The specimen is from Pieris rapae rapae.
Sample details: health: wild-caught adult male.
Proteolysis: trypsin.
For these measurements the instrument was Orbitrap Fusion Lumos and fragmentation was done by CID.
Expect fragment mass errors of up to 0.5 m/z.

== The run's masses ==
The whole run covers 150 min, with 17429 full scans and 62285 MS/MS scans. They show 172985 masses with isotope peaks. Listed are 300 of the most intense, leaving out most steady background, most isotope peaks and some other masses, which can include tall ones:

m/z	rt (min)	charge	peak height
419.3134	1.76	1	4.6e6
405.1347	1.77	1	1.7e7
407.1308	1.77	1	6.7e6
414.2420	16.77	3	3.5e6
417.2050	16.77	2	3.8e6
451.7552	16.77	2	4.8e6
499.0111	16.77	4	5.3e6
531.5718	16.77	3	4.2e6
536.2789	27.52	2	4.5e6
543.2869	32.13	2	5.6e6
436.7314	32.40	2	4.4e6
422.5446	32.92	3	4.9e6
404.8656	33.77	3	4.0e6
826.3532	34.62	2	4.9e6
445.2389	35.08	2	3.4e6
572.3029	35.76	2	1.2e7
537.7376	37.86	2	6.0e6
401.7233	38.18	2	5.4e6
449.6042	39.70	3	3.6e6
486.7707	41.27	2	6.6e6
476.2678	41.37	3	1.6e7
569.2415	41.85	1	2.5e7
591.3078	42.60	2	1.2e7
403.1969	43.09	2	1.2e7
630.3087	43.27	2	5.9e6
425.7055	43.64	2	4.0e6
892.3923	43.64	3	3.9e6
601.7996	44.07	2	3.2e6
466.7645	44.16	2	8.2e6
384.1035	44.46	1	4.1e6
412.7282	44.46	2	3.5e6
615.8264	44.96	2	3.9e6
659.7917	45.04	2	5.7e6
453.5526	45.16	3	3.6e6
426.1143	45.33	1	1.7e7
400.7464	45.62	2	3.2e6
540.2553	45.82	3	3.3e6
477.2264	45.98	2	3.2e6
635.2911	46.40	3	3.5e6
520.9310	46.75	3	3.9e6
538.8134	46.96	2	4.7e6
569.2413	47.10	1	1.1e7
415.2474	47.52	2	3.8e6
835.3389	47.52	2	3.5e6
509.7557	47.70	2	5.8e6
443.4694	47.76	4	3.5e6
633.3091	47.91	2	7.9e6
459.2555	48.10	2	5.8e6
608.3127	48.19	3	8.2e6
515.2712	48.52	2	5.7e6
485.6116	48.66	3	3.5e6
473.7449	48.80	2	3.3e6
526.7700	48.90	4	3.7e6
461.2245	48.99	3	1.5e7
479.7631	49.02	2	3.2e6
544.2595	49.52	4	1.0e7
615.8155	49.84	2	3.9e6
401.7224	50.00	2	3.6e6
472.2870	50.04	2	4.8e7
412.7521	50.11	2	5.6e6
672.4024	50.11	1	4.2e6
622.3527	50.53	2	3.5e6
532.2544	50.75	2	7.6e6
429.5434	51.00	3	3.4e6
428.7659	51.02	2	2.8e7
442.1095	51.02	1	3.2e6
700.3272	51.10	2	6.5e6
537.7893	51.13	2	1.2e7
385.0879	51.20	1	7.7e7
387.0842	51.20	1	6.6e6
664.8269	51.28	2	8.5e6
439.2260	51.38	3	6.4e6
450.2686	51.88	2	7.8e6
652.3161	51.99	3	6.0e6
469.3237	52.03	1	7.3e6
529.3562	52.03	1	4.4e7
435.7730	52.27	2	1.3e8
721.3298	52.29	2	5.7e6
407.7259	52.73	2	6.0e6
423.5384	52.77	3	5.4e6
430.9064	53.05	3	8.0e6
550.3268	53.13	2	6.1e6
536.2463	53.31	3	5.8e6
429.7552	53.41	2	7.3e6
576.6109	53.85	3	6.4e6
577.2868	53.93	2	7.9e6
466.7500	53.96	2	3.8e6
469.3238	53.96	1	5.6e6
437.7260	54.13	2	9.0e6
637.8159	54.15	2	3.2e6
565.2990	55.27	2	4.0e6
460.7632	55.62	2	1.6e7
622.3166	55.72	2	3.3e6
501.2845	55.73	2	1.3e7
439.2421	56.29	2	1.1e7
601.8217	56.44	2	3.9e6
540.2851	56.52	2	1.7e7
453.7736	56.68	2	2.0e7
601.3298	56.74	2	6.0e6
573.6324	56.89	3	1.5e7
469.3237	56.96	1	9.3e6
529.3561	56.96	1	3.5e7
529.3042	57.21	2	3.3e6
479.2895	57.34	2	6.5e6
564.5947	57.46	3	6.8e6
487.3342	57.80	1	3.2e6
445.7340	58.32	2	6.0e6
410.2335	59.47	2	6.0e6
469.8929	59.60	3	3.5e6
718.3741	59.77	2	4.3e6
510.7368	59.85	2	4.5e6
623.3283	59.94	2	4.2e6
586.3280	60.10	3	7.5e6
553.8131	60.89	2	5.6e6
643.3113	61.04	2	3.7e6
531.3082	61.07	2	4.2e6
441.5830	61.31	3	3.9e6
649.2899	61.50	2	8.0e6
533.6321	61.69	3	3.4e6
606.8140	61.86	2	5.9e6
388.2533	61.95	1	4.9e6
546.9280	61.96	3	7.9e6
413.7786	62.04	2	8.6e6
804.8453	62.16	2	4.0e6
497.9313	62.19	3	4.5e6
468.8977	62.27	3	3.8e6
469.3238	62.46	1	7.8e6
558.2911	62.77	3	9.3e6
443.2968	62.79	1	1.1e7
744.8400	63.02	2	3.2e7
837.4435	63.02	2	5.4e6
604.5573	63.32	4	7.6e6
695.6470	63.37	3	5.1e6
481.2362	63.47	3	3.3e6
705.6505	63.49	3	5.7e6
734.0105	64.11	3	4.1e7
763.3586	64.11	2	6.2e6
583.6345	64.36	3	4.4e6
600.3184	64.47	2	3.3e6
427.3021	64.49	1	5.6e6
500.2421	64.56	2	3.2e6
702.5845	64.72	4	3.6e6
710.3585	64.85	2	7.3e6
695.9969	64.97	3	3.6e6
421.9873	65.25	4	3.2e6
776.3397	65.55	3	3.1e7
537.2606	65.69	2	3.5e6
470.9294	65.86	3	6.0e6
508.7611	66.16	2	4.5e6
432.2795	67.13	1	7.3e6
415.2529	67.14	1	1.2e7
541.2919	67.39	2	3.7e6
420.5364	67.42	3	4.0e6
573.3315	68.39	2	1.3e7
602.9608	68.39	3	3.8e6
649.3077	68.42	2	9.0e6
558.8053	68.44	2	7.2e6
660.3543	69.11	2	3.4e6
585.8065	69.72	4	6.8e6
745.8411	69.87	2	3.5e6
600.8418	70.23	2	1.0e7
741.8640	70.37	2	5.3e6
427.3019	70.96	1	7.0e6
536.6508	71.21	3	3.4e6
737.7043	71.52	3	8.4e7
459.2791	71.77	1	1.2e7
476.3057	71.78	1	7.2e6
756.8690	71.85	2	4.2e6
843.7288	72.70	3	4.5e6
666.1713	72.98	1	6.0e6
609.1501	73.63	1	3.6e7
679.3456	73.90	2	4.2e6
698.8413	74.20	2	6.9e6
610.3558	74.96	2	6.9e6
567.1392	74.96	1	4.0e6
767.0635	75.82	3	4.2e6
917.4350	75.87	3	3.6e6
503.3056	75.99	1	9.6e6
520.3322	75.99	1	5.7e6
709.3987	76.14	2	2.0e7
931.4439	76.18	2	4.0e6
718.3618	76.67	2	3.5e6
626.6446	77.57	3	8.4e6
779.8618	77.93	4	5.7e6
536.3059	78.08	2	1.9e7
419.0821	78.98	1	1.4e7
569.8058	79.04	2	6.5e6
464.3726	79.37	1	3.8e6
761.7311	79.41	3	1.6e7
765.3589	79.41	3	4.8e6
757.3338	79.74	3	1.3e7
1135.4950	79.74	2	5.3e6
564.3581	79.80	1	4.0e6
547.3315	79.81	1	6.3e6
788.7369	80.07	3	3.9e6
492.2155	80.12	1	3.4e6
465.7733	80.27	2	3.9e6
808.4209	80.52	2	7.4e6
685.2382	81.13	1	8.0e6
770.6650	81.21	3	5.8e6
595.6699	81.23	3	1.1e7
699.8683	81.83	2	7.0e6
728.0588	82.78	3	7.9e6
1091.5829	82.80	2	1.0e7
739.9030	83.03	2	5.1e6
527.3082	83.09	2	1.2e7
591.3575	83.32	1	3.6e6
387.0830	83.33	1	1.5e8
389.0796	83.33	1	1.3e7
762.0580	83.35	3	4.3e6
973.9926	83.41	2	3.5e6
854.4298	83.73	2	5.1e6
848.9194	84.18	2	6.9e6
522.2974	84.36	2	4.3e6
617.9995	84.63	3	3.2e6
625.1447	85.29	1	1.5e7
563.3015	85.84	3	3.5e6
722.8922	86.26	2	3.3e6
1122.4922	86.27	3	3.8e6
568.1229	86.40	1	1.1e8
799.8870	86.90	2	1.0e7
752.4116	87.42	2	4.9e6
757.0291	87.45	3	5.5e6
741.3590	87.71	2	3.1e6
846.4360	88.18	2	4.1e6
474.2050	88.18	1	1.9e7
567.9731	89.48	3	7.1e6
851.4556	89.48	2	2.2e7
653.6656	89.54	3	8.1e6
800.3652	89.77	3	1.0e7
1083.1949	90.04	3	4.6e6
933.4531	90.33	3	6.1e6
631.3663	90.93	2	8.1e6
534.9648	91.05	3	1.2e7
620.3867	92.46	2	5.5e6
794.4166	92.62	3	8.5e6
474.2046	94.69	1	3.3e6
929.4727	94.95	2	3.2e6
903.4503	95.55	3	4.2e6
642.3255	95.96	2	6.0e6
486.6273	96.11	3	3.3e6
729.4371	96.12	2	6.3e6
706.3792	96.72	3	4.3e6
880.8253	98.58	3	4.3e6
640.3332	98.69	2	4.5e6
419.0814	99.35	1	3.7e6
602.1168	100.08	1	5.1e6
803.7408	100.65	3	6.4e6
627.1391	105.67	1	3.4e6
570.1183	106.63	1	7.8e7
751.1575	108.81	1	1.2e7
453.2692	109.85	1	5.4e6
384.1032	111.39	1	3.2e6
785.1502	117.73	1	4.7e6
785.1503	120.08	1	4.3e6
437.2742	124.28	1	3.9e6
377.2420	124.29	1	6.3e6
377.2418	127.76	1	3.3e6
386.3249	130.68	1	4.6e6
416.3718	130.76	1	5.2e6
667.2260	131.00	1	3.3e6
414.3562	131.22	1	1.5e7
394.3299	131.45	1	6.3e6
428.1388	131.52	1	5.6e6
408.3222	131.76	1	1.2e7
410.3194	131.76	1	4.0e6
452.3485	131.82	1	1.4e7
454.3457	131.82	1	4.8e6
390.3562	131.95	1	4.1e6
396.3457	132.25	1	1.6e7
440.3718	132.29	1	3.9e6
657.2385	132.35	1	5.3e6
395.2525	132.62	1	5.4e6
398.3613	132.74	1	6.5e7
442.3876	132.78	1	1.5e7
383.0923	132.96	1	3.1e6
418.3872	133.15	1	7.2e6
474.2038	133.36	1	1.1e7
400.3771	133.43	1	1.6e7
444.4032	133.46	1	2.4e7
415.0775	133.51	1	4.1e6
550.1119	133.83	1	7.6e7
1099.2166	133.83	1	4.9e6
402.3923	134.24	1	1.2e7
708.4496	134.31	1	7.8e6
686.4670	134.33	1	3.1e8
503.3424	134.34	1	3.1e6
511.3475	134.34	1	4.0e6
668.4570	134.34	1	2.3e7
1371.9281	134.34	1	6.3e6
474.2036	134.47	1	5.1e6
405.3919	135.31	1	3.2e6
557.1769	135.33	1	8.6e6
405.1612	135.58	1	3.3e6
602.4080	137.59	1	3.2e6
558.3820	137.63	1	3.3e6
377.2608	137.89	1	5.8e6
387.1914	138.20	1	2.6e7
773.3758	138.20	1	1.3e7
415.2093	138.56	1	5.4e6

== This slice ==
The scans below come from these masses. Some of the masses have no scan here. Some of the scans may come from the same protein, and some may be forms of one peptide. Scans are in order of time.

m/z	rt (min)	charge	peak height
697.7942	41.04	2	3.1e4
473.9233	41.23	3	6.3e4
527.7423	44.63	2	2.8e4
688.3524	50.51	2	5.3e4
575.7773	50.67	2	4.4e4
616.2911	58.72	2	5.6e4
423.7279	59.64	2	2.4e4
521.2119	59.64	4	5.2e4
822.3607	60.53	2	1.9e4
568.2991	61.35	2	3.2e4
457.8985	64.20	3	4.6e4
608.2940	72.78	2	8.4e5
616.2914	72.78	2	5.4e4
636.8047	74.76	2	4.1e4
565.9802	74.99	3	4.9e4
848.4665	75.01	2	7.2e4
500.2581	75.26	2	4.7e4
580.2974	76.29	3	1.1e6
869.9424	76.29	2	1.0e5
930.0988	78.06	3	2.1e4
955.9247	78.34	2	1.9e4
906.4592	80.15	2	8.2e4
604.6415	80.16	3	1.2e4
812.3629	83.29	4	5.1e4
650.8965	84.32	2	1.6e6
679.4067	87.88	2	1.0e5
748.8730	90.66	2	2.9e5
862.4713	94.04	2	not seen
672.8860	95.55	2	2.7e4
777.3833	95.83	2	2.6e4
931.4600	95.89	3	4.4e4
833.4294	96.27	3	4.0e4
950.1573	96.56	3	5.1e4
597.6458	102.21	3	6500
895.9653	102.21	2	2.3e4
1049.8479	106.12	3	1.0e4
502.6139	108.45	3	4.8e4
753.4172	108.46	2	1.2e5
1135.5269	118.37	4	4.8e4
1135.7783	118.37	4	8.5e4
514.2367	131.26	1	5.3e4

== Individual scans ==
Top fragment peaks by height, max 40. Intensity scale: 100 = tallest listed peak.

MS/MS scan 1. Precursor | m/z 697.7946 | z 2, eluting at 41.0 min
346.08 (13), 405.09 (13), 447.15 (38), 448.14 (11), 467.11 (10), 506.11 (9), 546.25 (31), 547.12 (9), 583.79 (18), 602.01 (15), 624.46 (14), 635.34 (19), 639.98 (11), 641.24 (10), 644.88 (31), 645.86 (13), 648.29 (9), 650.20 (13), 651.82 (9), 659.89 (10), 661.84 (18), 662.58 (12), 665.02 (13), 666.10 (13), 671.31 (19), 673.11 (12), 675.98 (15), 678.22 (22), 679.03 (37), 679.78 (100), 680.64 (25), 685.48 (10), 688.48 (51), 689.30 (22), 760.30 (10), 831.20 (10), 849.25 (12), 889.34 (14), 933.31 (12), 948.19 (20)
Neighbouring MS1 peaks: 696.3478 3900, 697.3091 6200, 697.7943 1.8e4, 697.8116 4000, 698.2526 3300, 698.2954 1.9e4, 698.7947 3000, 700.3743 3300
Annotation:
346.08 y3 +GNR
447.15 y4 +T
546.25 y5 +V
760.30 y7 +DV
889.34 y8 +E
405.09 b3 +C(cam)DE
506.11 b4 +T
849.25 b7 +EDV
948.19 b8 +V
831.20 b7-H2O
688.48 p-H2O²⁺
448.14 y4 M+1
547.12 y5 M+1
ID: C(cam)DETEDVVTGNR
Certainty: 0.99
Also possible: none found
From: Complex I-49kD (PMACD_LOCUS1090, A0A821LVY2, Pieris macdunnoughi)

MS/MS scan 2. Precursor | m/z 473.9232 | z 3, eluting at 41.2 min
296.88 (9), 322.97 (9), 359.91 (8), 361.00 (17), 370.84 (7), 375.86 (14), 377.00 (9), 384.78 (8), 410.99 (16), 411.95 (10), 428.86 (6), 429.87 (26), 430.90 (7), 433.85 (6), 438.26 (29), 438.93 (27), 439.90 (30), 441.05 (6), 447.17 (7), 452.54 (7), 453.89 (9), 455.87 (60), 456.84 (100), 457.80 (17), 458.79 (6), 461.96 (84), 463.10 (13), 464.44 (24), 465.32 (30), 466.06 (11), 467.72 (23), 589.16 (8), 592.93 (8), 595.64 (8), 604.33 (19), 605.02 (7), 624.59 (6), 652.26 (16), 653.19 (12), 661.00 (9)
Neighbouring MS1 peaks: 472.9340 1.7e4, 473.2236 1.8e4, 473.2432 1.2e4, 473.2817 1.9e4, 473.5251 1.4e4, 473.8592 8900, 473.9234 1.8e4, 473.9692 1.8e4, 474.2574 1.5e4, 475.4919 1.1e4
Annotation:
652.26 y5
604.33 y10²⁺
661.00 y11²⁺ +I
384.78 b7²⁺
ID: VIRPNSTYDNIK
Certainty: 0.90
Also possible: none found
From: PPIase cyclophilin-type domain-containing protein (PMACD_LOCUS14721, A0A821XDE5, Pieris macdunnoughi)

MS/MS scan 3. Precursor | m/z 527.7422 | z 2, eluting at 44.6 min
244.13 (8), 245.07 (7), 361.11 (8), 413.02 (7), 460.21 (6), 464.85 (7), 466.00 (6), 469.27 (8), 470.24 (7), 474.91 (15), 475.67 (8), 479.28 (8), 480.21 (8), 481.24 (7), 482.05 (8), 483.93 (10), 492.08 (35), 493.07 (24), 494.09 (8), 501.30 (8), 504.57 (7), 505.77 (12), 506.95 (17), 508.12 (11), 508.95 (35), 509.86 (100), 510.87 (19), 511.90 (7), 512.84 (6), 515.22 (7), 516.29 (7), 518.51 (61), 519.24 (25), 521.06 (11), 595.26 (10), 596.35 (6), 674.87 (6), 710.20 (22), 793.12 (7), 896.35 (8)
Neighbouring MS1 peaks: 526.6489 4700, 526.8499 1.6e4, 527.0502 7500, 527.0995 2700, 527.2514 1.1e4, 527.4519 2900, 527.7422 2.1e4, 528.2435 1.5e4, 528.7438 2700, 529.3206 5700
Annotation:
361.11 y3 +VSR
595.26 y5 +SF
710.20 y6 +D
896.35 y8 +DA
460.21 b5
793.12 b8 +SFV
244.13 y2-H2O
518.51 p-H2O²⁺
ID: GTDADSFVSR
Certainty: 0.99
Also possible: none found
From: Coatomer subunit delta (PIBRA_LOCUS13148, A0A9P0TXM7, Pieris brassicae)

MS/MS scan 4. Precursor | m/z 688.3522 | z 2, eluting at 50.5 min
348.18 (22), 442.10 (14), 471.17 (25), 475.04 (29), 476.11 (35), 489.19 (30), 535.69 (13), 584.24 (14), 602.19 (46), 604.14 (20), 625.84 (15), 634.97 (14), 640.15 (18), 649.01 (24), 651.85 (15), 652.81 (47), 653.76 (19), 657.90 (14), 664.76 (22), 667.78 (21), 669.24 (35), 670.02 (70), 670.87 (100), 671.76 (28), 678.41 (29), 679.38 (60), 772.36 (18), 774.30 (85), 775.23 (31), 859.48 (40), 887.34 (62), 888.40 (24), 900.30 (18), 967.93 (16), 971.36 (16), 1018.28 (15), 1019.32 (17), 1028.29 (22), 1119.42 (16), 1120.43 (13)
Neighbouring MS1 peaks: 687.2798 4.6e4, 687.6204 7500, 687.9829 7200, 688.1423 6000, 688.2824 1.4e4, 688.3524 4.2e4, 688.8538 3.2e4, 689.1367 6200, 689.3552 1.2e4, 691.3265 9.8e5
Annotation:
348.18 y3 +SNK
476.11 y5 +AG
604.14 y6 +Q
774.30 y8 +GL
887.34 y9 +I
1018.28 y10 +M
1119.42 y11 +T
652.81 y13²⁺ +GQ
489.19 b5
602.19 b6 +I
772.36 b8 +GL
900.30 b9 +Q
971.36 b10 +A
1028.29 b11 +G
471.17 b5-H2O
584.24 b6-H2O
679.38 p-H2O²⁺
775.23 y8 M+1
888.40 y9 M+1
1120.43 y11 M+1
ID: AGQTMIGLQAGSNK
Certainty: 0.99
Also possible: none found
From: Transgelin (PIBRA_LOCUS9707, A0A9P0TKM0, Pieris brassicae)

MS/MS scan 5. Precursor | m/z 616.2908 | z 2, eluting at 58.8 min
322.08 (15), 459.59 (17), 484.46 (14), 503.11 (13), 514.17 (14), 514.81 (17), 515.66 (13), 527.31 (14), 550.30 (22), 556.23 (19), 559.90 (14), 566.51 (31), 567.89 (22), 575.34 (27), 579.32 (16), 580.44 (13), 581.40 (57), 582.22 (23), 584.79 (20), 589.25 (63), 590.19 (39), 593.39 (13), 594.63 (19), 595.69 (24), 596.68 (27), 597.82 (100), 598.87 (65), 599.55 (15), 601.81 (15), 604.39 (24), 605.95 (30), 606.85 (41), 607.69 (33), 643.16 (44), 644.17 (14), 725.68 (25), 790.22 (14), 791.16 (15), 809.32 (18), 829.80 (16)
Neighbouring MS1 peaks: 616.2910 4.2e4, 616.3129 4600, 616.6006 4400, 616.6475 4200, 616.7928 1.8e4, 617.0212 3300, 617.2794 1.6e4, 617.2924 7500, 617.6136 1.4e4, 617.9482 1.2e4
Annotation:
322.08 y2 +FR
556.23 y4 +SM(ox)
643.16 y5 +S
790.22 y6 +F
559.90 y9²⁺ +AEQ
589.25 b5
606.85 p-H2O²⁺
644.17 y5 M+1
ID: IAEQFSSM(ox)FR
Certainty: 0.98
Also possible: none found
From: Tubulin beta chain (PMACD_LOCUS10921, A0A821UX18, Pieris macdunnoughi)

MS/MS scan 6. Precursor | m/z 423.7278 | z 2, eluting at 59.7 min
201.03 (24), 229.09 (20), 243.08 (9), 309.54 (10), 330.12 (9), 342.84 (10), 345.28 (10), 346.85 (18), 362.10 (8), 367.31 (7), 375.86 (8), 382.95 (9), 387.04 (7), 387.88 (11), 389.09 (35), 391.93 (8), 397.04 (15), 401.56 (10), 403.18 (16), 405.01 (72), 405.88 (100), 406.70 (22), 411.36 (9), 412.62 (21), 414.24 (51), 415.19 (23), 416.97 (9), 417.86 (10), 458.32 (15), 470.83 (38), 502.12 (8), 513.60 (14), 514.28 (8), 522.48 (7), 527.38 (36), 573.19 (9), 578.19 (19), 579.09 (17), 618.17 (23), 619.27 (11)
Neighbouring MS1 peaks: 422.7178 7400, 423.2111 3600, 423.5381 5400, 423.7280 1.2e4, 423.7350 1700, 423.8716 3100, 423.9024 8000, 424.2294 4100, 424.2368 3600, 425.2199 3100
Annotation:
345.28 y3 +AVR
458.32 y4 +L
618.17 y5 +C(cam)
229.09 b2 +DL
389.09 b3 +C(cam)
502.12 b4 +L
573.19 b5 +A
201.03 a2
414.24 p-H2O²⁺
619.27 y5 M+1
ID: DLC(cam)LAVR
Certainty: 0.90
Also possible: none found
From: Dynein regulatory complex subunit 7 (PIBRA_LOCUS13684, A0A9P0TV34, Pieris brassicae)

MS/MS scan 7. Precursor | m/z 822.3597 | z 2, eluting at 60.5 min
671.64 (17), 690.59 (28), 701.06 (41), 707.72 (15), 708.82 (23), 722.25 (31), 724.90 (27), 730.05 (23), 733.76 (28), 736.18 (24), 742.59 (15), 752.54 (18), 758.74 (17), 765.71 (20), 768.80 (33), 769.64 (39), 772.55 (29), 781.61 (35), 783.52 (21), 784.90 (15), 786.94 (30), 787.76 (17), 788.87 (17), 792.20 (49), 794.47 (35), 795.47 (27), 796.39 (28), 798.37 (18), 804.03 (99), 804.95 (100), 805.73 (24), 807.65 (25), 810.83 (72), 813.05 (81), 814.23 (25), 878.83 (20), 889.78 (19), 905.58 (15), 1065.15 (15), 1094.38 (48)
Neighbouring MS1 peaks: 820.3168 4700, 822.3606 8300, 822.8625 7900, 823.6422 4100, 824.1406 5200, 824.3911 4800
Annotation:
722.25 y5
1094.38 y9
813.05 p-H2O²⁺
ID: LEGYSGSDIC(cam)NLC(cam)R
Certainty: 0.90
Also possible: none found
From: Katanin p60 ATPase-containing subunit A1 (KATNA1, A0A9P0TTN6, Pieris brassicae)

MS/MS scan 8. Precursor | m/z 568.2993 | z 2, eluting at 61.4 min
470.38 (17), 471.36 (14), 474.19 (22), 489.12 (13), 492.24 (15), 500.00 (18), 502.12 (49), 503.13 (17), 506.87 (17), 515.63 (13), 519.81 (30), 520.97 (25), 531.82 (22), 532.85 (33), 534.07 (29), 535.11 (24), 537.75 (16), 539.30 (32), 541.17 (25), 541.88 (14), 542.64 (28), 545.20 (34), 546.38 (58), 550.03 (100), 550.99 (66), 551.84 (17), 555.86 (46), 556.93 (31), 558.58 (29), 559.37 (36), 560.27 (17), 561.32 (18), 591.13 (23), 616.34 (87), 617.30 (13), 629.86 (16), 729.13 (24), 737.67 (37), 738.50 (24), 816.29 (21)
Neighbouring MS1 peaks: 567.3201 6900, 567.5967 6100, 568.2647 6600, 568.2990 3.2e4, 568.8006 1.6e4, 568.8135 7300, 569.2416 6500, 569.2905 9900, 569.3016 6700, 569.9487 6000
Annotation:
545.20 y5
616.34 y6 +A
729.13 y7 +I
816.29 y8 +S
591.13 b6
559.37 p-H2O²⁺
617.30 y6 M+1
ID: YGVSIAPAAMR
Certainty: 0.60
Also possible: something else [0.40]
From: Arginase (PIBRA_LOCUS3381, A0A9P0T8D1, Pieris brassicae), if the peptide is right

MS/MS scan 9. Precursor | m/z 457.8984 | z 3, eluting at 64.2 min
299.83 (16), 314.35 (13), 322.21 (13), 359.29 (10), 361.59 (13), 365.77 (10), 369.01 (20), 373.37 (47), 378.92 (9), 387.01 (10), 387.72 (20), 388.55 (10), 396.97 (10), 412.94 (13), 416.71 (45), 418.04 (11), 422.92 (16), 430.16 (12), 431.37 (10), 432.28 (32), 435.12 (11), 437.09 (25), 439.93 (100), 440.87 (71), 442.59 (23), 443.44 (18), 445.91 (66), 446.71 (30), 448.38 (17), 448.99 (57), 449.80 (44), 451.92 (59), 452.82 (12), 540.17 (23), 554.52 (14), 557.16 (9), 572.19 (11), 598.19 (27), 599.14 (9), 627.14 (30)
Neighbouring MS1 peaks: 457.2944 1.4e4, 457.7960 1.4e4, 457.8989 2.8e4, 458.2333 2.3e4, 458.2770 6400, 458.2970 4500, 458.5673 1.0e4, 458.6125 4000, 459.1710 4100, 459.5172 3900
Annotation:
322.21 y2 +FR
540.17 y4 +SM
627.14 y5 +S
314.35 y5²⁺
387.72 y6²⁺ +F
598.19 b5
299.83 b5²⁺
373.37 b6²⁺ +F
416.71 b7²⁺ +S
599.14 b5 M+1
ID: RIAEQFSSMFR
Certainty: 0.99
Also possible: none found
From: Tubulin beta chain (PMACD_LOCUS10921, A0A821UX18, Pieris macdunnoughi)

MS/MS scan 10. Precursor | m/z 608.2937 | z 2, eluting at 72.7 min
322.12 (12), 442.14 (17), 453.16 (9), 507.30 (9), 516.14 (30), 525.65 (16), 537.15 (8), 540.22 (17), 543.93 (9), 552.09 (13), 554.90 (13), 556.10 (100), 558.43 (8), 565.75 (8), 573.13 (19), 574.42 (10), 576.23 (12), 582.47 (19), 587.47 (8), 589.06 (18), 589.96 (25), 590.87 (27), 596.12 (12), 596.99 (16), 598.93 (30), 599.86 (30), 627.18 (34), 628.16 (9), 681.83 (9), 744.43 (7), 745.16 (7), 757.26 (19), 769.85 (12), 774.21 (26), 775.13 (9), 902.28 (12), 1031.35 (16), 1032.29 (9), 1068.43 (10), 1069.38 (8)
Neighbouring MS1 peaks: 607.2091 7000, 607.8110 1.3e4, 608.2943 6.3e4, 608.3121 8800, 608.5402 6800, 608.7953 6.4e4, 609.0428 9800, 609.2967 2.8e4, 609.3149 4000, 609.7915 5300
Against scan 5, the neutral mass is about 15.99 Da lighter. Shared peaks include that scan's b5 and y2. Moved by the same mass: that scan's y4 to 540.22, y5 to 627.18, y6 to 774.21.
Annotation:
322.12 y2 +FR
453.16 y3 +M
540.22 y4 +S
627.18 y5 +S
774.21 y6 +F
902.28 y7 +Q
1031.35 y8 +E
516.14 y8²⁺
442.14 b4
589.06 b5 +F
757.26 y6-NH3
745.16 b7-H2O
628.16 y5 M+1
775.13 y6 M+1
1032.29 y8 M+1
ID: IAEQFSSMFR
Certainty: 0.99
Also possible: none found
From: Tubulin beta chain (PMACD_LOCUS10921, A0A821UX18, Pieris macdunnoughi)

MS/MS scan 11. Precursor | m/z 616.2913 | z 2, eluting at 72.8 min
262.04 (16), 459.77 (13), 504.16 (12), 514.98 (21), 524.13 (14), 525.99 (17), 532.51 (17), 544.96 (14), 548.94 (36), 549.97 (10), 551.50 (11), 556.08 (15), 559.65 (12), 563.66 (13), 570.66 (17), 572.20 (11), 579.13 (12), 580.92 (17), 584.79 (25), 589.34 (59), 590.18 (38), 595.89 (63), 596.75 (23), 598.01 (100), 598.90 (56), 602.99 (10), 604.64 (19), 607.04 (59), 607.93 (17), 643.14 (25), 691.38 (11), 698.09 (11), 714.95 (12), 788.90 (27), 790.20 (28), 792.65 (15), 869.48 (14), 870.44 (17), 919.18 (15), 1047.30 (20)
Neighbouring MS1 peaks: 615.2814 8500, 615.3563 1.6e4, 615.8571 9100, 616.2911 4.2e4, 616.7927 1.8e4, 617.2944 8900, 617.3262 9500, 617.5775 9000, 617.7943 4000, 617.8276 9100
The same precursor as scan 5, but 14 min later. The peaks in common include that scan's b5, y4, y5, y6 and y9²⁺.
Annotation:
556.08 y4
643.14 y5 +S
790.20 y6 +F
459.77 y7²⁺ +Q
1047.30 y8 +E
524.13 y8²⁺
559.65 y9²⁺ +A
589.34 b5
572.20 b5-NH3
607.04 p-H2O²⁺
ID: IAEQFSSM(ox)FR
Certainty: 0.99
Also possible: none found
From: Tubulin beta chain (PMACD_LOCUS10921, A0A821UX18, Pieris macdunnoughi)

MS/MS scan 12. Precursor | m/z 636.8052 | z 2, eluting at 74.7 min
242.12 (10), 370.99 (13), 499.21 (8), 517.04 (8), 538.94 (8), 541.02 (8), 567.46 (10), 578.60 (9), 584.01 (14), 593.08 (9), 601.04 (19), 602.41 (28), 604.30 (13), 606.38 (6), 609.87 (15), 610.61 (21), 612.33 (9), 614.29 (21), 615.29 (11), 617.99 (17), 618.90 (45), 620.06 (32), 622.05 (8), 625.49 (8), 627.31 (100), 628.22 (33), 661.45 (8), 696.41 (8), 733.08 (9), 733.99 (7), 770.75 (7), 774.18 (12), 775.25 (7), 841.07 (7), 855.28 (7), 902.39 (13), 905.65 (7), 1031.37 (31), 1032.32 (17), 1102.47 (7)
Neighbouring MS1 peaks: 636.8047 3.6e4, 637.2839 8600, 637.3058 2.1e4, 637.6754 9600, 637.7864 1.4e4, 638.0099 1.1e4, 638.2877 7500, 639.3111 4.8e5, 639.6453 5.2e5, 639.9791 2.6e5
Compared with scan 10, the neutral mass is about 57.02 Da heavier. The peaks in common include scan 10's y5, y6, y7 and y8. Shifted by that mass: that scan's b4 to 499.21.
Annotation:
627.31 y5
774.18 y6 +F
902.39 y7 +Q
1031.37 y8 +E
1102.47 y9 +A
242.12 b2 +(cam)-IA
370.99 b3 +E
499.21 b4 +Q
733.08 b6 +FS
775.25 y6 M+1
1032.32 y8 M+1
ID: (cam)-IAEQFSSMFR
Certainty: 0.85
Also possible: something else [0.15]
From: Tubulin beta chain (PMACD_LOCUS10921, A0A821UX18, Pieris macdunnoughi)

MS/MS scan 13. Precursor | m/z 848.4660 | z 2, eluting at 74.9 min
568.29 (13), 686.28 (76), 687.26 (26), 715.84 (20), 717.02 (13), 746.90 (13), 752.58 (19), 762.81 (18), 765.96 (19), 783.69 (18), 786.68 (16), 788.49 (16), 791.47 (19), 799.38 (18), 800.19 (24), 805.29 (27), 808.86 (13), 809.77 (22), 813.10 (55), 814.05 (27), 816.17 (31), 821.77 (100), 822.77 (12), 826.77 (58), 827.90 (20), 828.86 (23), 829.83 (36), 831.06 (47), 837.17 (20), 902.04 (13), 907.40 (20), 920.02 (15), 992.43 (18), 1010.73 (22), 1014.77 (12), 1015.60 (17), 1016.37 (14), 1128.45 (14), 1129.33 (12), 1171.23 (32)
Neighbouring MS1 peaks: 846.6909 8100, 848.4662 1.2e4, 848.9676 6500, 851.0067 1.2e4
Annotation:
686.28 y6
799.38 y7 +I
1015.60 y9 +DT
1128.45 y10 +L
568.29 b5
1010.73 b9
687.26 y6 M+1
ID: IINQVLDTIPEGEVR
Certainty: 0.90
Also possible: none found
From: Complex I-49kD (PMACD_LOCUS1090, A0A821LVY2, Pieris macdunnoughi)

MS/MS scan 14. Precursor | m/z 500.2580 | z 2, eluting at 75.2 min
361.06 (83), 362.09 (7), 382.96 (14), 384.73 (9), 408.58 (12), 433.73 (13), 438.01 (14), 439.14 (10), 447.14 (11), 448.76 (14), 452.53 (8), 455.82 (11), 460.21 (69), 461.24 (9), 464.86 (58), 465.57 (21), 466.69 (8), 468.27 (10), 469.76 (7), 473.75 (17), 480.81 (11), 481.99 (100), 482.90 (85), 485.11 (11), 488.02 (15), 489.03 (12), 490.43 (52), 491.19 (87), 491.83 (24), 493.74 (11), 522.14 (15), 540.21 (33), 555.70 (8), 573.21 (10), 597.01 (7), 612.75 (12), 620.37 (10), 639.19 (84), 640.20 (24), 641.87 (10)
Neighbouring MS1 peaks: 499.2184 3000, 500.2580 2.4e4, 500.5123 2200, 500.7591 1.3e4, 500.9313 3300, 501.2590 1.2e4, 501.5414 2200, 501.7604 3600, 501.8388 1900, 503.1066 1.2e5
Annotation: none made
ID: not identified

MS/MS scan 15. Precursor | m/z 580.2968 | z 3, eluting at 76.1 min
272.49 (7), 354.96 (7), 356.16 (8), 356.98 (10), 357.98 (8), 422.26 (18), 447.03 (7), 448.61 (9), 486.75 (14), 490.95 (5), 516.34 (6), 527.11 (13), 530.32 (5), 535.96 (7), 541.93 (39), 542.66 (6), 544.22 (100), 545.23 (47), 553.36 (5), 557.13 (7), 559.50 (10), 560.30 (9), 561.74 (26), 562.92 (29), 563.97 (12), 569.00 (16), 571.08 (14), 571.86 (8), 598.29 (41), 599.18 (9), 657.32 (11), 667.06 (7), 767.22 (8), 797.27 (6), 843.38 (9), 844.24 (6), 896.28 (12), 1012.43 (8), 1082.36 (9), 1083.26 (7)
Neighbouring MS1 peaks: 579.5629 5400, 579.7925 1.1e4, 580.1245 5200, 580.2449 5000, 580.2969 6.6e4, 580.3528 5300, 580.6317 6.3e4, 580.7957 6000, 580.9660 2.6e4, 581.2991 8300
Annotation:
447.03 y4
544.22 y5 +P
272.49 y5²⁺
657.32 y6 +I
843.38 y7 +W
422.26 y7²⁺
486.75 y8²⁺ +E
767.22 b6
896.28 b7 +E
448.61 b7²⁺
1082.36 b8 +W
541.93 b8²⁺
598.29 b9²⁺ +I
797.27 b13²⁺
527.11 y5-NH3 or y9-H2O²⁺
545.23 y5 M+1
844.24 y7 M+1
1083.26 b8 M+1
ID: NKDYFVEWIPSNVK
Certainty: 0.99
Also possible: none found
From: Tubulin beta chain (PMACD_LOCUS10921, A0A821UX18, Pieris macdunnoughi)

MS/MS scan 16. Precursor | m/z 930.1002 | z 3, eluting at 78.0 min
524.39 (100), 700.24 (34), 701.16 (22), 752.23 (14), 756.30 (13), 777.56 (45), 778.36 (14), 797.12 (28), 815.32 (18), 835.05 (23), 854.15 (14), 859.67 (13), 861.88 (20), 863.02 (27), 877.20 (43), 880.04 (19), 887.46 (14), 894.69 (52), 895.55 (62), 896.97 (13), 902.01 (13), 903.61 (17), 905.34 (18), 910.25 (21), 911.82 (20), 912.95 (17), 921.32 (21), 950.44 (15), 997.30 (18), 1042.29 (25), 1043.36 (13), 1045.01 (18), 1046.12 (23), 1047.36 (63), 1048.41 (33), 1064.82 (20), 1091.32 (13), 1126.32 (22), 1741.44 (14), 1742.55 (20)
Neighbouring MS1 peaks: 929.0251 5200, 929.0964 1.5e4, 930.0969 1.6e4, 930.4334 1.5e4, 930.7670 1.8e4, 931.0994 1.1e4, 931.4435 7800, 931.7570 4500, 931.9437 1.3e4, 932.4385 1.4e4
Annotation:
756.30 y6
950.44 y8 +PP
1047.36 y9 +P
524.39 y9²⁺
1045.01 y18²⁺
700.24 b6
797.12 b7 +P
1741.44 b15
815.32 y14-NH3²⁺ or y14-H2O²⁺
1048.41 y9 M+1
ID: SLC(cam)PEIPDETEVIEEPPPPEEEPR
Certainty: 0.60
Also possible: something else [0.40]
From: Dynein regulatory complex subunit 7 (PIBRA_LOCUS13684, A0A9P0TV34, Pieris brassicae), if the peptide is right

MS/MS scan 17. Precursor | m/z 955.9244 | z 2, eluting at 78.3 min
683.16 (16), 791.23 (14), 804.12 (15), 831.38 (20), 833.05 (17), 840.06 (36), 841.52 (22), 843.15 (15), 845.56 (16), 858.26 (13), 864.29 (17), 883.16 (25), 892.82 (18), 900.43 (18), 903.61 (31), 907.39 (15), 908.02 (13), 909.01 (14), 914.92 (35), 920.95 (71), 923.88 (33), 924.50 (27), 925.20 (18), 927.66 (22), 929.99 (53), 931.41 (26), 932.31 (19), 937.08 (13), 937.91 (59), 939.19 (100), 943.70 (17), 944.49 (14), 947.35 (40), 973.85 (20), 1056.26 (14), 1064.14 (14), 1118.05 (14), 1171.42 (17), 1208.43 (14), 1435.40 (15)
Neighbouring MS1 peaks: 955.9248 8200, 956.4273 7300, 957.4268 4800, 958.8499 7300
Annotation:
841.52 y6
1056.26 y8 +NT
1171.42 b10
924.50 y7-H2O
947.35 p-H2O²⁺
ID: SFLENTYNTTWEDYK
Certainty: 0.60
Also possible: something else [0.40]
From: Dynein regulatory complex subunit 2 (PIBRA_LOCUS4544, A0A9P0XA60, Pieris brassicae), if the peptide is right

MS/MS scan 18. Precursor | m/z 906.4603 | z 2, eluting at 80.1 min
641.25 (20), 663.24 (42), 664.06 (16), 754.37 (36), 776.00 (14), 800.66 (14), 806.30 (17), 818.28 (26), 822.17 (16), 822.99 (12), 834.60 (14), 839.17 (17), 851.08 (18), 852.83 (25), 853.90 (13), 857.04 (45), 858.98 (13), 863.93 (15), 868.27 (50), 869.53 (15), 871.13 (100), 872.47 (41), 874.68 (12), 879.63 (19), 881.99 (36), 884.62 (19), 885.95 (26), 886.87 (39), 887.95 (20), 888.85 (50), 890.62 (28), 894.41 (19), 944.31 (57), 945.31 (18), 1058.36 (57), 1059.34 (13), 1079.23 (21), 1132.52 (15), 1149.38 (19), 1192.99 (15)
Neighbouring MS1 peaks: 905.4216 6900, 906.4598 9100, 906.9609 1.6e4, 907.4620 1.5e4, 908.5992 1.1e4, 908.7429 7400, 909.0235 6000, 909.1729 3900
Annotation:
663.24 y6
944.31 y9 +PAI
1058.36 y10 +N
871.13 y16²⁺
641.25 b6
754.37 b7 +I
868.27 b8 +N
1132.52 b11-NH3
664.06 y6 M+1
945.31 y9 M+1
1059.34 y10 M+1
ID: ALDLVEINPAIGNDSDR
Certainty: 0.90
Also possible: none found
From: Arginase (PIBRA_LOCUS3381, A0A9P0T8D1, Pieris brassicae)

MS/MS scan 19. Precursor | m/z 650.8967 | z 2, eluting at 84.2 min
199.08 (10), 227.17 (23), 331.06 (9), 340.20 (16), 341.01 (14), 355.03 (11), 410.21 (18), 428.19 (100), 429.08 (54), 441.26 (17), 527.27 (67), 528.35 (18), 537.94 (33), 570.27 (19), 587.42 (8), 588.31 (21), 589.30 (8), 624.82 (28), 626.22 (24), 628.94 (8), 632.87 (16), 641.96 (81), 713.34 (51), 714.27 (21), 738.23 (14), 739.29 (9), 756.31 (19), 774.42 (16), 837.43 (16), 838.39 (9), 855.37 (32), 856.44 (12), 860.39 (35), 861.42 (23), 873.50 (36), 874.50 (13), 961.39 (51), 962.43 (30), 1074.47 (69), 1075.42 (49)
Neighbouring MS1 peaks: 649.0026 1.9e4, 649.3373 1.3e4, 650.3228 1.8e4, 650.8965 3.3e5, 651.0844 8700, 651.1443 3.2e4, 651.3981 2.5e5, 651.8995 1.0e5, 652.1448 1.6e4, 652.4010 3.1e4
Annotation:
331.06 y3 +SPK
428.19 y4 +P
527.27 y5 +V
626.22 y6 +V
713.34 y7 +S
860.39 y8 +F
961.39 y9 +T
1074.47 y10 +L
537.94 y10²⁺
227.17 b2 +II
340.20 b3 +L
441.26 b4 +T
588.31 b5 +F
774.42 b7 +SV
873.50 b8 +V
410.21 y4-H2O
570.27 b5-H2O
756.31 b7-H2O
199.08 a2
641.96 p-H2O²⁺
528.35 y5 M+1
589.30 b5 M+1
714.27 y7 M+1
861.42 y8 M+1
874.50 b8 M+1
962.43 y9 M+1
1075.42 y10 M+1
ID: IILTFSVVPSPK
Certainty: 0.99
Also possible: none found
From: Tubulin beta chain (PMACD_LOCUS10921, A0A821UX18, Pieris macdunnoughi)

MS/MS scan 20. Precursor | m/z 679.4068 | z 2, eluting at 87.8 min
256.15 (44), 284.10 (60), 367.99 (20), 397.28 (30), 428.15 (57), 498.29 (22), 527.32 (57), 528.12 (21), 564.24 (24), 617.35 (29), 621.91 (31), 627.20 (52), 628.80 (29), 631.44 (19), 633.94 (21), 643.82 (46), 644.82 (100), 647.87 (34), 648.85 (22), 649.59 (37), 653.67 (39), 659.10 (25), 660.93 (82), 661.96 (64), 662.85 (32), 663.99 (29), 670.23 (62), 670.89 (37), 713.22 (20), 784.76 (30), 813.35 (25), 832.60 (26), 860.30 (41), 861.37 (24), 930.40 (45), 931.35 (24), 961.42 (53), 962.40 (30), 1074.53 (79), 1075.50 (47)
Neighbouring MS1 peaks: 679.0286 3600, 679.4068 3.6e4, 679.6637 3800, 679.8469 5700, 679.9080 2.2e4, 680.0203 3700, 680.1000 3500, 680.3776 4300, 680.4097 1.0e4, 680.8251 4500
Against scan 19, this peptide measures about 57.02 Da heavier. Shared peaks include scan 19's y4, y5, y7, y8, y9 and y10. Moved by the same mass: that scan's b2 to 284.10, b3 to 397.28, b4 to 498.29, b8 to 930.40.
Annotation:
428.15 y4
527.32 y5 +V
713.22 y7 +SV
860.30 y8 +F
961.42 y9 +T
1074.53 y10 +L
284.10 b2 +(cam)-II
397.28 b3 +L
498.29 b4 +T
930.40 b8
813.35 b7-H2O
256.15 a2
617.35 a5
670.23 p-H2O²⁺
861.37 y8 M+1
931.35 b8 M+1
962.40 y9 M+1
1075.50 y10 M+1
ID: (cam)-IILTFSVVPSPK
Certainty: 0.60
Also possible: something else [0.40]
From: Tubulin beta chain (PMACD_LOCUS10921, A0A821UX18, Pieris macdunnoughi), if the peptide is right

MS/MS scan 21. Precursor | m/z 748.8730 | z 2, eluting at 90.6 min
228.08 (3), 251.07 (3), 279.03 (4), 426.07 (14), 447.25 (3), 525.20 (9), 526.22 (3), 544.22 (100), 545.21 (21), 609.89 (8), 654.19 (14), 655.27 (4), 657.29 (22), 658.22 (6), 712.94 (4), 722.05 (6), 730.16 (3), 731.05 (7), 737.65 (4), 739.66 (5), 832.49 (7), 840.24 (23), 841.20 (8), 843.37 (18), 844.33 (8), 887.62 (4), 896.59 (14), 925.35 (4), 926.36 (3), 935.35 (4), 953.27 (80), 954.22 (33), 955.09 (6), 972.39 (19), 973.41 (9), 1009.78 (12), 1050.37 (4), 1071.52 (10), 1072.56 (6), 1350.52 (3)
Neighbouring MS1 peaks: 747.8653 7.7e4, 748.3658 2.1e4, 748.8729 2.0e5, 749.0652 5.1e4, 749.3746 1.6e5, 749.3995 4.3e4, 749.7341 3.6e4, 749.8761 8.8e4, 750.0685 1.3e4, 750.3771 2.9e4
Relative to scan 15, the neutral mass is about 242.14 Da lighter. Recurring here: scan 15's y4, y5, y6 and y7. Moved by the same mass: that scan's b6 to 525.20 (b4 here), b7 to 654.19 (b5 here), b8 to 840.24 (b6 here).
Annotation:
447.25 y4
544.22 y5 +P
657.29 y6 +I
843.37 y7 +W
972.39 y8 +E
1071.52 y9 +V
609.89 y10²⁺ +F
279.03 b2 +DY
426.07 b3 +F
525.20 b4 +V
654.19 b5 +E
840.24 b6 +W
953.27 b7 +I
1050.37 b8 +P
1350.52 b11 +SNV
228.08 y2-H2O
935.35 b7-H2O
251.07 a2
925.35 a7
545.21 y5 M+1
655.27 b5 M+1
658.22 y6 M+1
841.20 b6 M+1
844.33 y7 M+1
954.22 b7 M+1
973.41 y8 M+1
1072.56 y9 M+1
ID: DYFVEWIPSNVK
Certainty: 0.99
Also possible: none found
From: Tubulin beta chain (PMACD_LOCUS10921, A0A821UX18, Pieris macdunnoughi)

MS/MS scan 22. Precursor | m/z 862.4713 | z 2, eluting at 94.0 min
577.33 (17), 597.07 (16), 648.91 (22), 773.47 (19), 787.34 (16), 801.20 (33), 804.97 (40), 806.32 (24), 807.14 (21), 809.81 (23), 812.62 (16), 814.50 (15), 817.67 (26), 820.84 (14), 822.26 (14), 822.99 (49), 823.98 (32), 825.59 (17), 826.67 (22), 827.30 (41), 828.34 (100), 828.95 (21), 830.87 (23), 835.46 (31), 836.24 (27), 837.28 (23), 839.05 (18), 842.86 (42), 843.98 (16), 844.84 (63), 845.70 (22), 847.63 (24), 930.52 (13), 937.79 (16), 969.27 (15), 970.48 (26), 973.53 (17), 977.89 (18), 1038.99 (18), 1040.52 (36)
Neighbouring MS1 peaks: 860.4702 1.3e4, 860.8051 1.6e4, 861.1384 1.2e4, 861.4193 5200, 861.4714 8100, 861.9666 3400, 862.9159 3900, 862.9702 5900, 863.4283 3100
Annotation:
806.32 y7
1040.52 y9 +AY
577.33 y10²⁺ +L
ID: NAGQISLAYLTAINFK
Certainty: 0.90
Also possible: none found
From: Coatomer subunit alpha (PIBRA_LOCUS11351, A0A9P0XGD7, Pieris brassicae)

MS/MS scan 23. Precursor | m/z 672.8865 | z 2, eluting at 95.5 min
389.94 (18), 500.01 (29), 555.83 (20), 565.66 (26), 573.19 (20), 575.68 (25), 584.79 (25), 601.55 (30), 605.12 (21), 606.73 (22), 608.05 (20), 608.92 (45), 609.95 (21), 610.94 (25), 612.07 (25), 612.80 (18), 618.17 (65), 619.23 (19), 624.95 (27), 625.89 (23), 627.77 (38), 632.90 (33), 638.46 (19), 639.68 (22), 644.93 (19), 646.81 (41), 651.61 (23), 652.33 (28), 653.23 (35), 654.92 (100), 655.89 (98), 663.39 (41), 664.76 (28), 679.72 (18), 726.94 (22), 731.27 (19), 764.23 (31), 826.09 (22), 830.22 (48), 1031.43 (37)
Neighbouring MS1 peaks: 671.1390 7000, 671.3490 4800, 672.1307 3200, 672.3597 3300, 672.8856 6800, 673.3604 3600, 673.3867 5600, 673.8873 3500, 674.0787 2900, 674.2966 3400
Annotation:
618.17 y5
731.27 y6 +I
1031.43 y8 +WN
565.66 y9²⁺ +V
500.01 b4
663.39 p-H2O²⁺
619.23 y5 M+1
ID: TLVWNIPFINK
Certainty: 0.55
Also possible: something else [0.45]
From: Coatomer subunit delta (PIBRA_LOCUS13148, A0A9P0TXM7, Pieris brassicae), if the peptide is right

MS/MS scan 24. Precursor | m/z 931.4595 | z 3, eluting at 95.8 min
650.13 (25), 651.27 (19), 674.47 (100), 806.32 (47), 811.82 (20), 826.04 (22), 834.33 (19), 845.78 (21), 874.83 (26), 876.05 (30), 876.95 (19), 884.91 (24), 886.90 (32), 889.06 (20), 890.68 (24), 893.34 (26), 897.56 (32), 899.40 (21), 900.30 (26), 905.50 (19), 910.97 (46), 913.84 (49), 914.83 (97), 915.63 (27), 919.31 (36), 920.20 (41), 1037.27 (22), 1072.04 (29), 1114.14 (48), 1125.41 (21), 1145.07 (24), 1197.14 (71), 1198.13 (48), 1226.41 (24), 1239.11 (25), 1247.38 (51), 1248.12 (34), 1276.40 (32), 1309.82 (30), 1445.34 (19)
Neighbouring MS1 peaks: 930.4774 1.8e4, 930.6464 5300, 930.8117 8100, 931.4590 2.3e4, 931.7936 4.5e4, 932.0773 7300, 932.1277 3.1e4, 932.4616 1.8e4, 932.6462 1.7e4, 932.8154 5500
Annotation:
650.13 y5
806.32 y7 +GV
893.34 y8 +S
1125.41 y10 +TM
1197.14 y22²⁺
1247.38 y23²⁺ +T
874.83 y24³⁺ +Q
834.33 b15²⁺
884.91 b16²⁺ +T
1072.04 b20²⁺
1309.82 b24²⁺
876.05 b16-H2O²⁺
ID: (cam)-LQTPTYGDLNHLVSATMSGVTTC(cam)LR
Certainty: 0.35
Also possible: something else [0.65]
From: Tubulin beta chain (PMACD_LOCUS10921, A0A821UX18, Pieris macdunnoughi), if the peptide is right

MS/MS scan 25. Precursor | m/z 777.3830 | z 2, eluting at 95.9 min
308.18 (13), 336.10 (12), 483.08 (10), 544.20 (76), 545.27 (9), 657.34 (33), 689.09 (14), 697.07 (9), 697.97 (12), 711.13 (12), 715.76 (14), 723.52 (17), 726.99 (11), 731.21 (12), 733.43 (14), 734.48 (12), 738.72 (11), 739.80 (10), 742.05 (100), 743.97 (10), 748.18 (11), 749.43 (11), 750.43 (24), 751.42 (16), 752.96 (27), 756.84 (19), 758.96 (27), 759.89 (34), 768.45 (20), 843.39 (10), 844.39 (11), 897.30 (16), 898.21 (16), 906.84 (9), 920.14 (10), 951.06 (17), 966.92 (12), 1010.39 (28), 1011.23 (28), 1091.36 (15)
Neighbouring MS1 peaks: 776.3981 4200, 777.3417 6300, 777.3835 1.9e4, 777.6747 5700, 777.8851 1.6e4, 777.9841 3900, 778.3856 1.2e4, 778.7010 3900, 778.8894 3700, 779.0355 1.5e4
Annotation:
544.20 y5
657.34 y6 +I
843.39 y7 +W
336.10 b2 +(cam)-DY
483.08 b3 +F
711.13 b5 +VE
897.30 b6 +W
1010.39 b7 +I
308.18 a2
768.45 p-H2O²⁺
545.27 y5 M+1
ID: (cam)-DYFVEWIPSNVK
Certainty: 0.40
Also possible: something else [0.60]
From: Tubulin beta chain (PMACD_LOCUS10921, A0A821UX18, Pieris macdunnoughi), if the peptide is right

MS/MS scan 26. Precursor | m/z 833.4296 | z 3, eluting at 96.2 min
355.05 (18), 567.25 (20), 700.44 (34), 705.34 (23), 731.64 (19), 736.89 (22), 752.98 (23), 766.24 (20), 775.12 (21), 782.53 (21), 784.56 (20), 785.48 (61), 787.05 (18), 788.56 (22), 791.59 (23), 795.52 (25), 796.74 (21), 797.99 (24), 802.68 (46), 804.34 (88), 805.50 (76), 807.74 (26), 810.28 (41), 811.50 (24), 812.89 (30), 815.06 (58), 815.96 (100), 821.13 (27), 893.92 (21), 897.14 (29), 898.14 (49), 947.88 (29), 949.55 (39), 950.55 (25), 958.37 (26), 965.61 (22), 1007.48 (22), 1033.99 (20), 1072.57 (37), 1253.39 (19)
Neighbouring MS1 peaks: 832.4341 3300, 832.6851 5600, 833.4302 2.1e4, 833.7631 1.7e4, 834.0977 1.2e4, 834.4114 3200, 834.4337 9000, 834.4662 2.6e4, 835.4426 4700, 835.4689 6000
Annotation:
705.34 y6
804.34 y7 +V
736.89 y14²⁺
958.37 y18²⁺
1253.39 b12
791.59 b15²⁺ +VQT
947.88 b18²⁺ +IVT
782.53 b15-H2O²⁺
ID: SFANYIDTNGAVVQTIVTNEITK
Certainty: 0.90
Also possible: none found
From: Signal peptidase complex subunit 2 (PIBRA_LOCUS3232, A0A9P0T418, Pieris brassicae)

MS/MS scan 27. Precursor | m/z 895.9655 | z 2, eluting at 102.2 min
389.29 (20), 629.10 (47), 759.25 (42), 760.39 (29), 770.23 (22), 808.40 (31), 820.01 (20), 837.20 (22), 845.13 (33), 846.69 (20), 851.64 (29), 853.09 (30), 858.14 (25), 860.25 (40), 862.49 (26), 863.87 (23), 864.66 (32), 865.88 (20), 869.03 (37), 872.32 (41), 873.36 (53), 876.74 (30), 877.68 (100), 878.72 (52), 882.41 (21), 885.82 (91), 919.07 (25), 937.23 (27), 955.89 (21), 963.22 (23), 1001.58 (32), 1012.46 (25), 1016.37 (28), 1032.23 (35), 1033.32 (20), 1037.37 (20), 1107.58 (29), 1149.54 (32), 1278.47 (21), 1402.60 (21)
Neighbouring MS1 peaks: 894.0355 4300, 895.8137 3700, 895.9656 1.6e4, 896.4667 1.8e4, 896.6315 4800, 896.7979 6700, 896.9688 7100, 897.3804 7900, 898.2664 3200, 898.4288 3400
Annotation:
389.29 y3 +TLR
759.25 y7
872.32 y8 +L
1001.58 y9 +E
919.07 b8
1032.23 b9 +L
1402.60 b13
1033.32 b9 M+1
ID: DGDIQNFELSGLLTLR
Certainty: 0.90
Also possible: none found
From: Coatomer subunit delta (PIBRA_LOCUS13148, A0A9P0TXM7, Pieris brassicae)

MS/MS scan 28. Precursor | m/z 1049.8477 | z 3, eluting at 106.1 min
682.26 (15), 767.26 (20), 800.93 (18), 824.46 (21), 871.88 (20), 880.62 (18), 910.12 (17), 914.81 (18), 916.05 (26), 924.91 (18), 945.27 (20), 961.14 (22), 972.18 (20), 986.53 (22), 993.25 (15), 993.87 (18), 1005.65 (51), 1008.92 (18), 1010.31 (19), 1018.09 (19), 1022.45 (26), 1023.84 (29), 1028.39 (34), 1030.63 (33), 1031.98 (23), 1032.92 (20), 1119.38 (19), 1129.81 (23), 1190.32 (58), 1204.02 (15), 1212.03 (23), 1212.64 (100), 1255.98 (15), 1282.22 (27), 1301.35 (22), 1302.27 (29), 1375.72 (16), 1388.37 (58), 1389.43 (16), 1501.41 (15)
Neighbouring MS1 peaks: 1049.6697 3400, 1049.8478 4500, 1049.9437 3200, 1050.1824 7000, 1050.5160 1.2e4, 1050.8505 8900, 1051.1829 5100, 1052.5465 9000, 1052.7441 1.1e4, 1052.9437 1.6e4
Annotation:
910.12 y6
1301.35 y9 +PFF
1388.37 y10 +S
767.26 b15²⁺
880.62 b18²⁺ +GGI
1212.64 b23²⁺
1005.65 a10
1389.43 y10 M+1
ID: IANHLLNISGTVLDAGGISPFFWMC(cam)EER
Certainty: 0.90
Also possible: none found
From: Complex I-49kD (PMACD_LOCUS1090, A0A821LVY2, Pieris macdunnoughi)

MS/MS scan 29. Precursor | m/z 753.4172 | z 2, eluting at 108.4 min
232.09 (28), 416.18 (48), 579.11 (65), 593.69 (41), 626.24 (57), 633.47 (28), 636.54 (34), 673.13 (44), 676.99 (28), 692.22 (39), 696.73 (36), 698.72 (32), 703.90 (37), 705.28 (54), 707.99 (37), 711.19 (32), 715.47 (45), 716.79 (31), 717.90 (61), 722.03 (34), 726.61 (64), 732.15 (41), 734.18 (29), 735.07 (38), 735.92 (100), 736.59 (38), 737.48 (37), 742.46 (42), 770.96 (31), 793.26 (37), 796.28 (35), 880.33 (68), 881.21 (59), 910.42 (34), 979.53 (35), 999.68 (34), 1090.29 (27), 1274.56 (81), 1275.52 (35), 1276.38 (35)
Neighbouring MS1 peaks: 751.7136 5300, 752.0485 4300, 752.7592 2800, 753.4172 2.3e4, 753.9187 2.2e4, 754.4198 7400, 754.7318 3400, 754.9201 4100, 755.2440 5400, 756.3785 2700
Annotation:
232.09 y2 +GR
416.18 y4 +AL
579.11 y5 +Y
692.22 y6 +L
793.26 y7 +T
880.33 y8 +S
979.53 y9 +V
626.24 b6
1090.29 b10
1274.56 b12 +AL
1275.52 b12 M+1
ID: DIAQVVSTLYALGR
Certainty: 0.99
Also possible: none found
From: Transgelin (PIBRA_LOCUS9707, A0A9P0TKM0, Pieris brassicae)

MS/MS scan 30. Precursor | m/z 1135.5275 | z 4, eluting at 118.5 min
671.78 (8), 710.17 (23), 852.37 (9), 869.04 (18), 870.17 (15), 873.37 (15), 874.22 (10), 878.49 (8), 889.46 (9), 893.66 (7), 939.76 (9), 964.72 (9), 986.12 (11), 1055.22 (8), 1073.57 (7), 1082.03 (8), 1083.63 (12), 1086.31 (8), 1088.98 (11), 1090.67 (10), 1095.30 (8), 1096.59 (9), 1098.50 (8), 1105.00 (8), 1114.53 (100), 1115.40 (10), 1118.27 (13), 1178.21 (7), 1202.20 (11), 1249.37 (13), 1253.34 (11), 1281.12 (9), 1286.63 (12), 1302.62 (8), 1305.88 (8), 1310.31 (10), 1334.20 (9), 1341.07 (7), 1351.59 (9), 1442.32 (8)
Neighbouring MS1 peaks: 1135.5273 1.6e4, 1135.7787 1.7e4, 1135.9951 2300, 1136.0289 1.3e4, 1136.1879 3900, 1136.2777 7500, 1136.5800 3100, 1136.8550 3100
Annotation:
710.17 y5
873.37 y6 +Y
986.12 y7 +L
1249.37 y20²⁺
1305.88 y21²⁺ +I
1086.31 b10-H2O or b20²⁺
874.22 y6 M+1
ID: VSDTVVEPYNATLALNQLIENSDESFC(cam)IDNEALYDIC(cam)FR as its M+1 isotope
Certainty: 0.20
Also possible: VSDTVVEPYNATLALNQLIEN(deam)SDESFC(cam)IDNEALYDIC(cam)FR [0.15]; VSDTVVEPYNATLALNQLIENSDESFC(cam)IDN(deam)EALYDIC(cam)FR [0.15]; something else [0.50]
Either deamidation, or the instrument picked a heavier isotope.
From: Tubulin beta chain (PMACD_LOCUS10921, A0A821UX18, Pieris macdunnoughi), if the peptide is right

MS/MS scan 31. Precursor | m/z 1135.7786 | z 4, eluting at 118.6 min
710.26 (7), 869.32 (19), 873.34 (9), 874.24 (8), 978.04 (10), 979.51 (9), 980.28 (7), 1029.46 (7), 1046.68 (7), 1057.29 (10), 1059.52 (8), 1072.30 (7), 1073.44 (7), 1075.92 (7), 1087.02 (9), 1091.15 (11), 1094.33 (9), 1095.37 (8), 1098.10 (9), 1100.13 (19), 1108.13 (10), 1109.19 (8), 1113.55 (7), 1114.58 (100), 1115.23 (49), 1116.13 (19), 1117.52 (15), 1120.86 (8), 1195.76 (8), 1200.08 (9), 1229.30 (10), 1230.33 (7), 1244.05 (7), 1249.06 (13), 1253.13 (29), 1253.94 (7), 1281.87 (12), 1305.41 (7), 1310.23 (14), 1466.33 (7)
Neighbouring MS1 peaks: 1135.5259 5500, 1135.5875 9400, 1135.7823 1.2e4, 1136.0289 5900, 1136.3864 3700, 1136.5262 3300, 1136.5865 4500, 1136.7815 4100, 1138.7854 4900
Annotation:
710.26 y5
873.34 y6 +Y
1057.29 y8 +AL
1249.06 y20²⁺
1305.41 y21²⁺ +I
1244.05 b23²⁺
ID: VSDTVVEPYNATLALNQLIENSDESFC(cam)IDNEALYDIC(cam)FR as its M+2 isotope
Certainty: 0.40
Also possible: VSDTVVEPYNATLALN(deam)QLIENSDESFC(cam)IDNEALYDIC(cam)FR as its M+1 isotope [0.05]; VSDTVVEPYN(deam)ATLALNQLIENSDESFC(cam)IDNEALYDIC(cam)FR as its M+1 isotope [0.05]; something else [0.50]
Either deamidation, or the instrument picked a heavier isotope.
From: Tubulin beta chain (PMACD_LOCUS10921, A0A821UX18, Pieris macdunnoughi), if the peptide is right

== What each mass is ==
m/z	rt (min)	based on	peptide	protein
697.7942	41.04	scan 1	C(cam)DETEDVVTGNR	Complex I-49kD (A0A821LVY2)
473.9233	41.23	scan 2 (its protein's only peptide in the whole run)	VIRPNSTYDNIK	PPIase cyclophilin-type domain-containing protein (A0A821XDE5) (rests on one peptide)
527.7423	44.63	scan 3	GTDADSFVSR	Coatomer subunit delta (A0A9P0TXM7)
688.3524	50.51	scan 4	AGQTMIGLQAGSNK	Transgelin (A0A9P0TKM0)
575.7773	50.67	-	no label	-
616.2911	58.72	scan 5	IAEQFSSM(ox)FR	Tubulin beta chain (A0A821UX18)
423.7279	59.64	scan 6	DLC(cam)LAVR	Dynein regulatory complex subunit 7 (A0A9P0TV34)
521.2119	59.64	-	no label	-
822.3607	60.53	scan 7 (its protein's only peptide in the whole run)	LEGYSGSDIC(cam)NLC(cam)R	KATNA1 (rests on one peptide)
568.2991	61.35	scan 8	YGVSIAPAAMR (uncertain)	Arginase (A0A9P0T8D1), if the peptide is right
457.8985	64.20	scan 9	RIAEQFSSMFR	Tubulin beta chain (A0A821UX18)
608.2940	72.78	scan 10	IAEQFSSMFR	Tubulin beta chain (A0A821UX18)
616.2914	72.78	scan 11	IAEQFSSM(ox)FR	Tubulin beta chain (A0A821UX18)
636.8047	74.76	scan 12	(cam)-IAEQFSSMFR	Tubulin beta chain (A0A821UX18)
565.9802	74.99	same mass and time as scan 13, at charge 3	IINQVLDTIPEGEVR	Complex I-49kD (A0A821LVY2)
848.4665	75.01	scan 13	IINQVLDTIPEGEVR	Complex I-49kD (A0A821LVY2)
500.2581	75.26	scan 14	no label	-
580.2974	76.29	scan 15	NKDYFVEWIPSNVK	Tubulin beta chain (A0A821UX18)
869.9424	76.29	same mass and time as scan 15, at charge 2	NKDYFVEWIPSNVK	Tubulin beta chain (A0A821UX18)
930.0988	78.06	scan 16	SLC(cam)PEIPDETEVIEEPPPPEEEPR (uncertain)	Dynein regulatory complex subunit 7 (A0A9P0TV34), if the peptide is right
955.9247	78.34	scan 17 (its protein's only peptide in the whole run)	SFLENTYNTTWEDYK (uncertain)	Dynein regulatory complex subunit 2 (A0A9P0XA60), if the peptide is right (rests on one peptide)
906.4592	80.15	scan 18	ALDLVEINPAIGNDSDR	Arginase (A0A9P0T8D1)
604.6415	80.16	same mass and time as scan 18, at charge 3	ALDLVEINPAIGNDSDR	Arginase (A0A9P0T8D1)
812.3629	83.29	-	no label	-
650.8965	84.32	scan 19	IILTFSVVPSPK	Tubulin beta chain (A0A821UX18)
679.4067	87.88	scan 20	(cam)-IILTFSVVPSPK (uncertain)	Tubulin beta chain (A0A821UX18), if the peptide is right
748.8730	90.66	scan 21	DYFVEWIPSNVK	Tubulin beta chain (A0A821UX18)
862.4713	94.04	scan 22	NAGQISLAYLTAINFK	Coatomer subunit alpha (A0A9P0XGD7)
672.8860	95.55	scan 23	TLVWNIPFINK (uncertain)	Coatomer subunit delta (A0A9P0TXM7), if the peptide is right
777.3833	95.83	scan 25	(cam)-DYFVEWIPSNVK (only a guess)	Tubulin beta chain (A0A821UX18), if the peptide is right
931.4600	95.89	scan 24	(cam)-LQTPTYGDLNHLVSATMSGVTTC(cam)LR (only a guess)	Tubulin beta chain (A0A821UX18), if the peptide is right
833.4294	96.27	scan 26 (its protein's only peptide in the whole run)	SFANYIDTNGAVVQTIVTNEITK	Signal peptidase complex subunit 2 (A0A9P0T418) (rests on one peptide)
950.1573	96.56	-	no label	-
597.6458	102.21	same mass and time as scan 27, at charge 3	DGDIQNFELSGLLTLR	Coatomer subunit delta (A0A9P0TXM7)
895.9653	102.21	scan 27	DGDIQNFELSGLLTLR	Coatomer subunit delta (A0A9P0TXM7)
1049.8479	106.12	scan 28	IANHLLNISGTVLDAGGISPFFWMC(cam)EER	Complex I-49kD (A0A821LVY2)
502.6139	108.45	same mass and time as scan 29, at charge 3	DIAQVVSTLYALGR	Transgelin (A0A9P0TKM0)
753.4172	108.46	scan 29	DIAQVVSTLYALGR	Transgelin (A0A9P0TKM0)
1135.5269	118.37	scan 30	VSDTVVEPYNATLALNQLIENSDESFC(cam)IDNEALYDIC(cam)FR as its M+1 isotope (only a guess)	Tubulin beta chain (A0A821UX18), if the peptide is right
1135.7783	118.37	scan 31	VSDTVVEPYNATLALNQLIENSDESFC(cam)IDNEALYDIC(cam)FR as its M+2 isotope (only a guess)	Tubulin beta chain (A0A821UX18), if the peptide is right
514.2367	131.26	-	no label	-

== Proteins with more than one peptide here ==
- Scans 1, 13 and 28: 3 peptides of Complex I-49kD (PMACD_LOCUS1090, A0A821LVY2, Pieris macdunnoughi). These scans cover residues 185-212, 260-271 and 348-362 of its 468 residues.
- Scans 3 and 27: 2 peptides of Coatomer subunit delta (PIBRA_LOCUS13148, A0A9P0TXM7, Pieris brassicae). These scans cover residues 230-239 and 283-298 of its 505 residues. Scan 23 may belong here too.
- Scans 4 and 29: 2 peptides of Transgelin (PIBRA_LOCUS9707, A0A9P0TKM0, Pieris brassicae). These scans cover residues 130-143 and 175-188 of its 207 residues.
- Scans 5, 9, 10, 11, 12, 15, 19 and 21: 5 peptides of Tubulin beta chain (PMACD_LOCUS10921, A0A821UX18, Pieris macdunnoughi). These scans cover residues 163-174, 337-350 and 380-390 of its 449 residues. Scans 20, 24, 25, 30 and 31 may belong here too.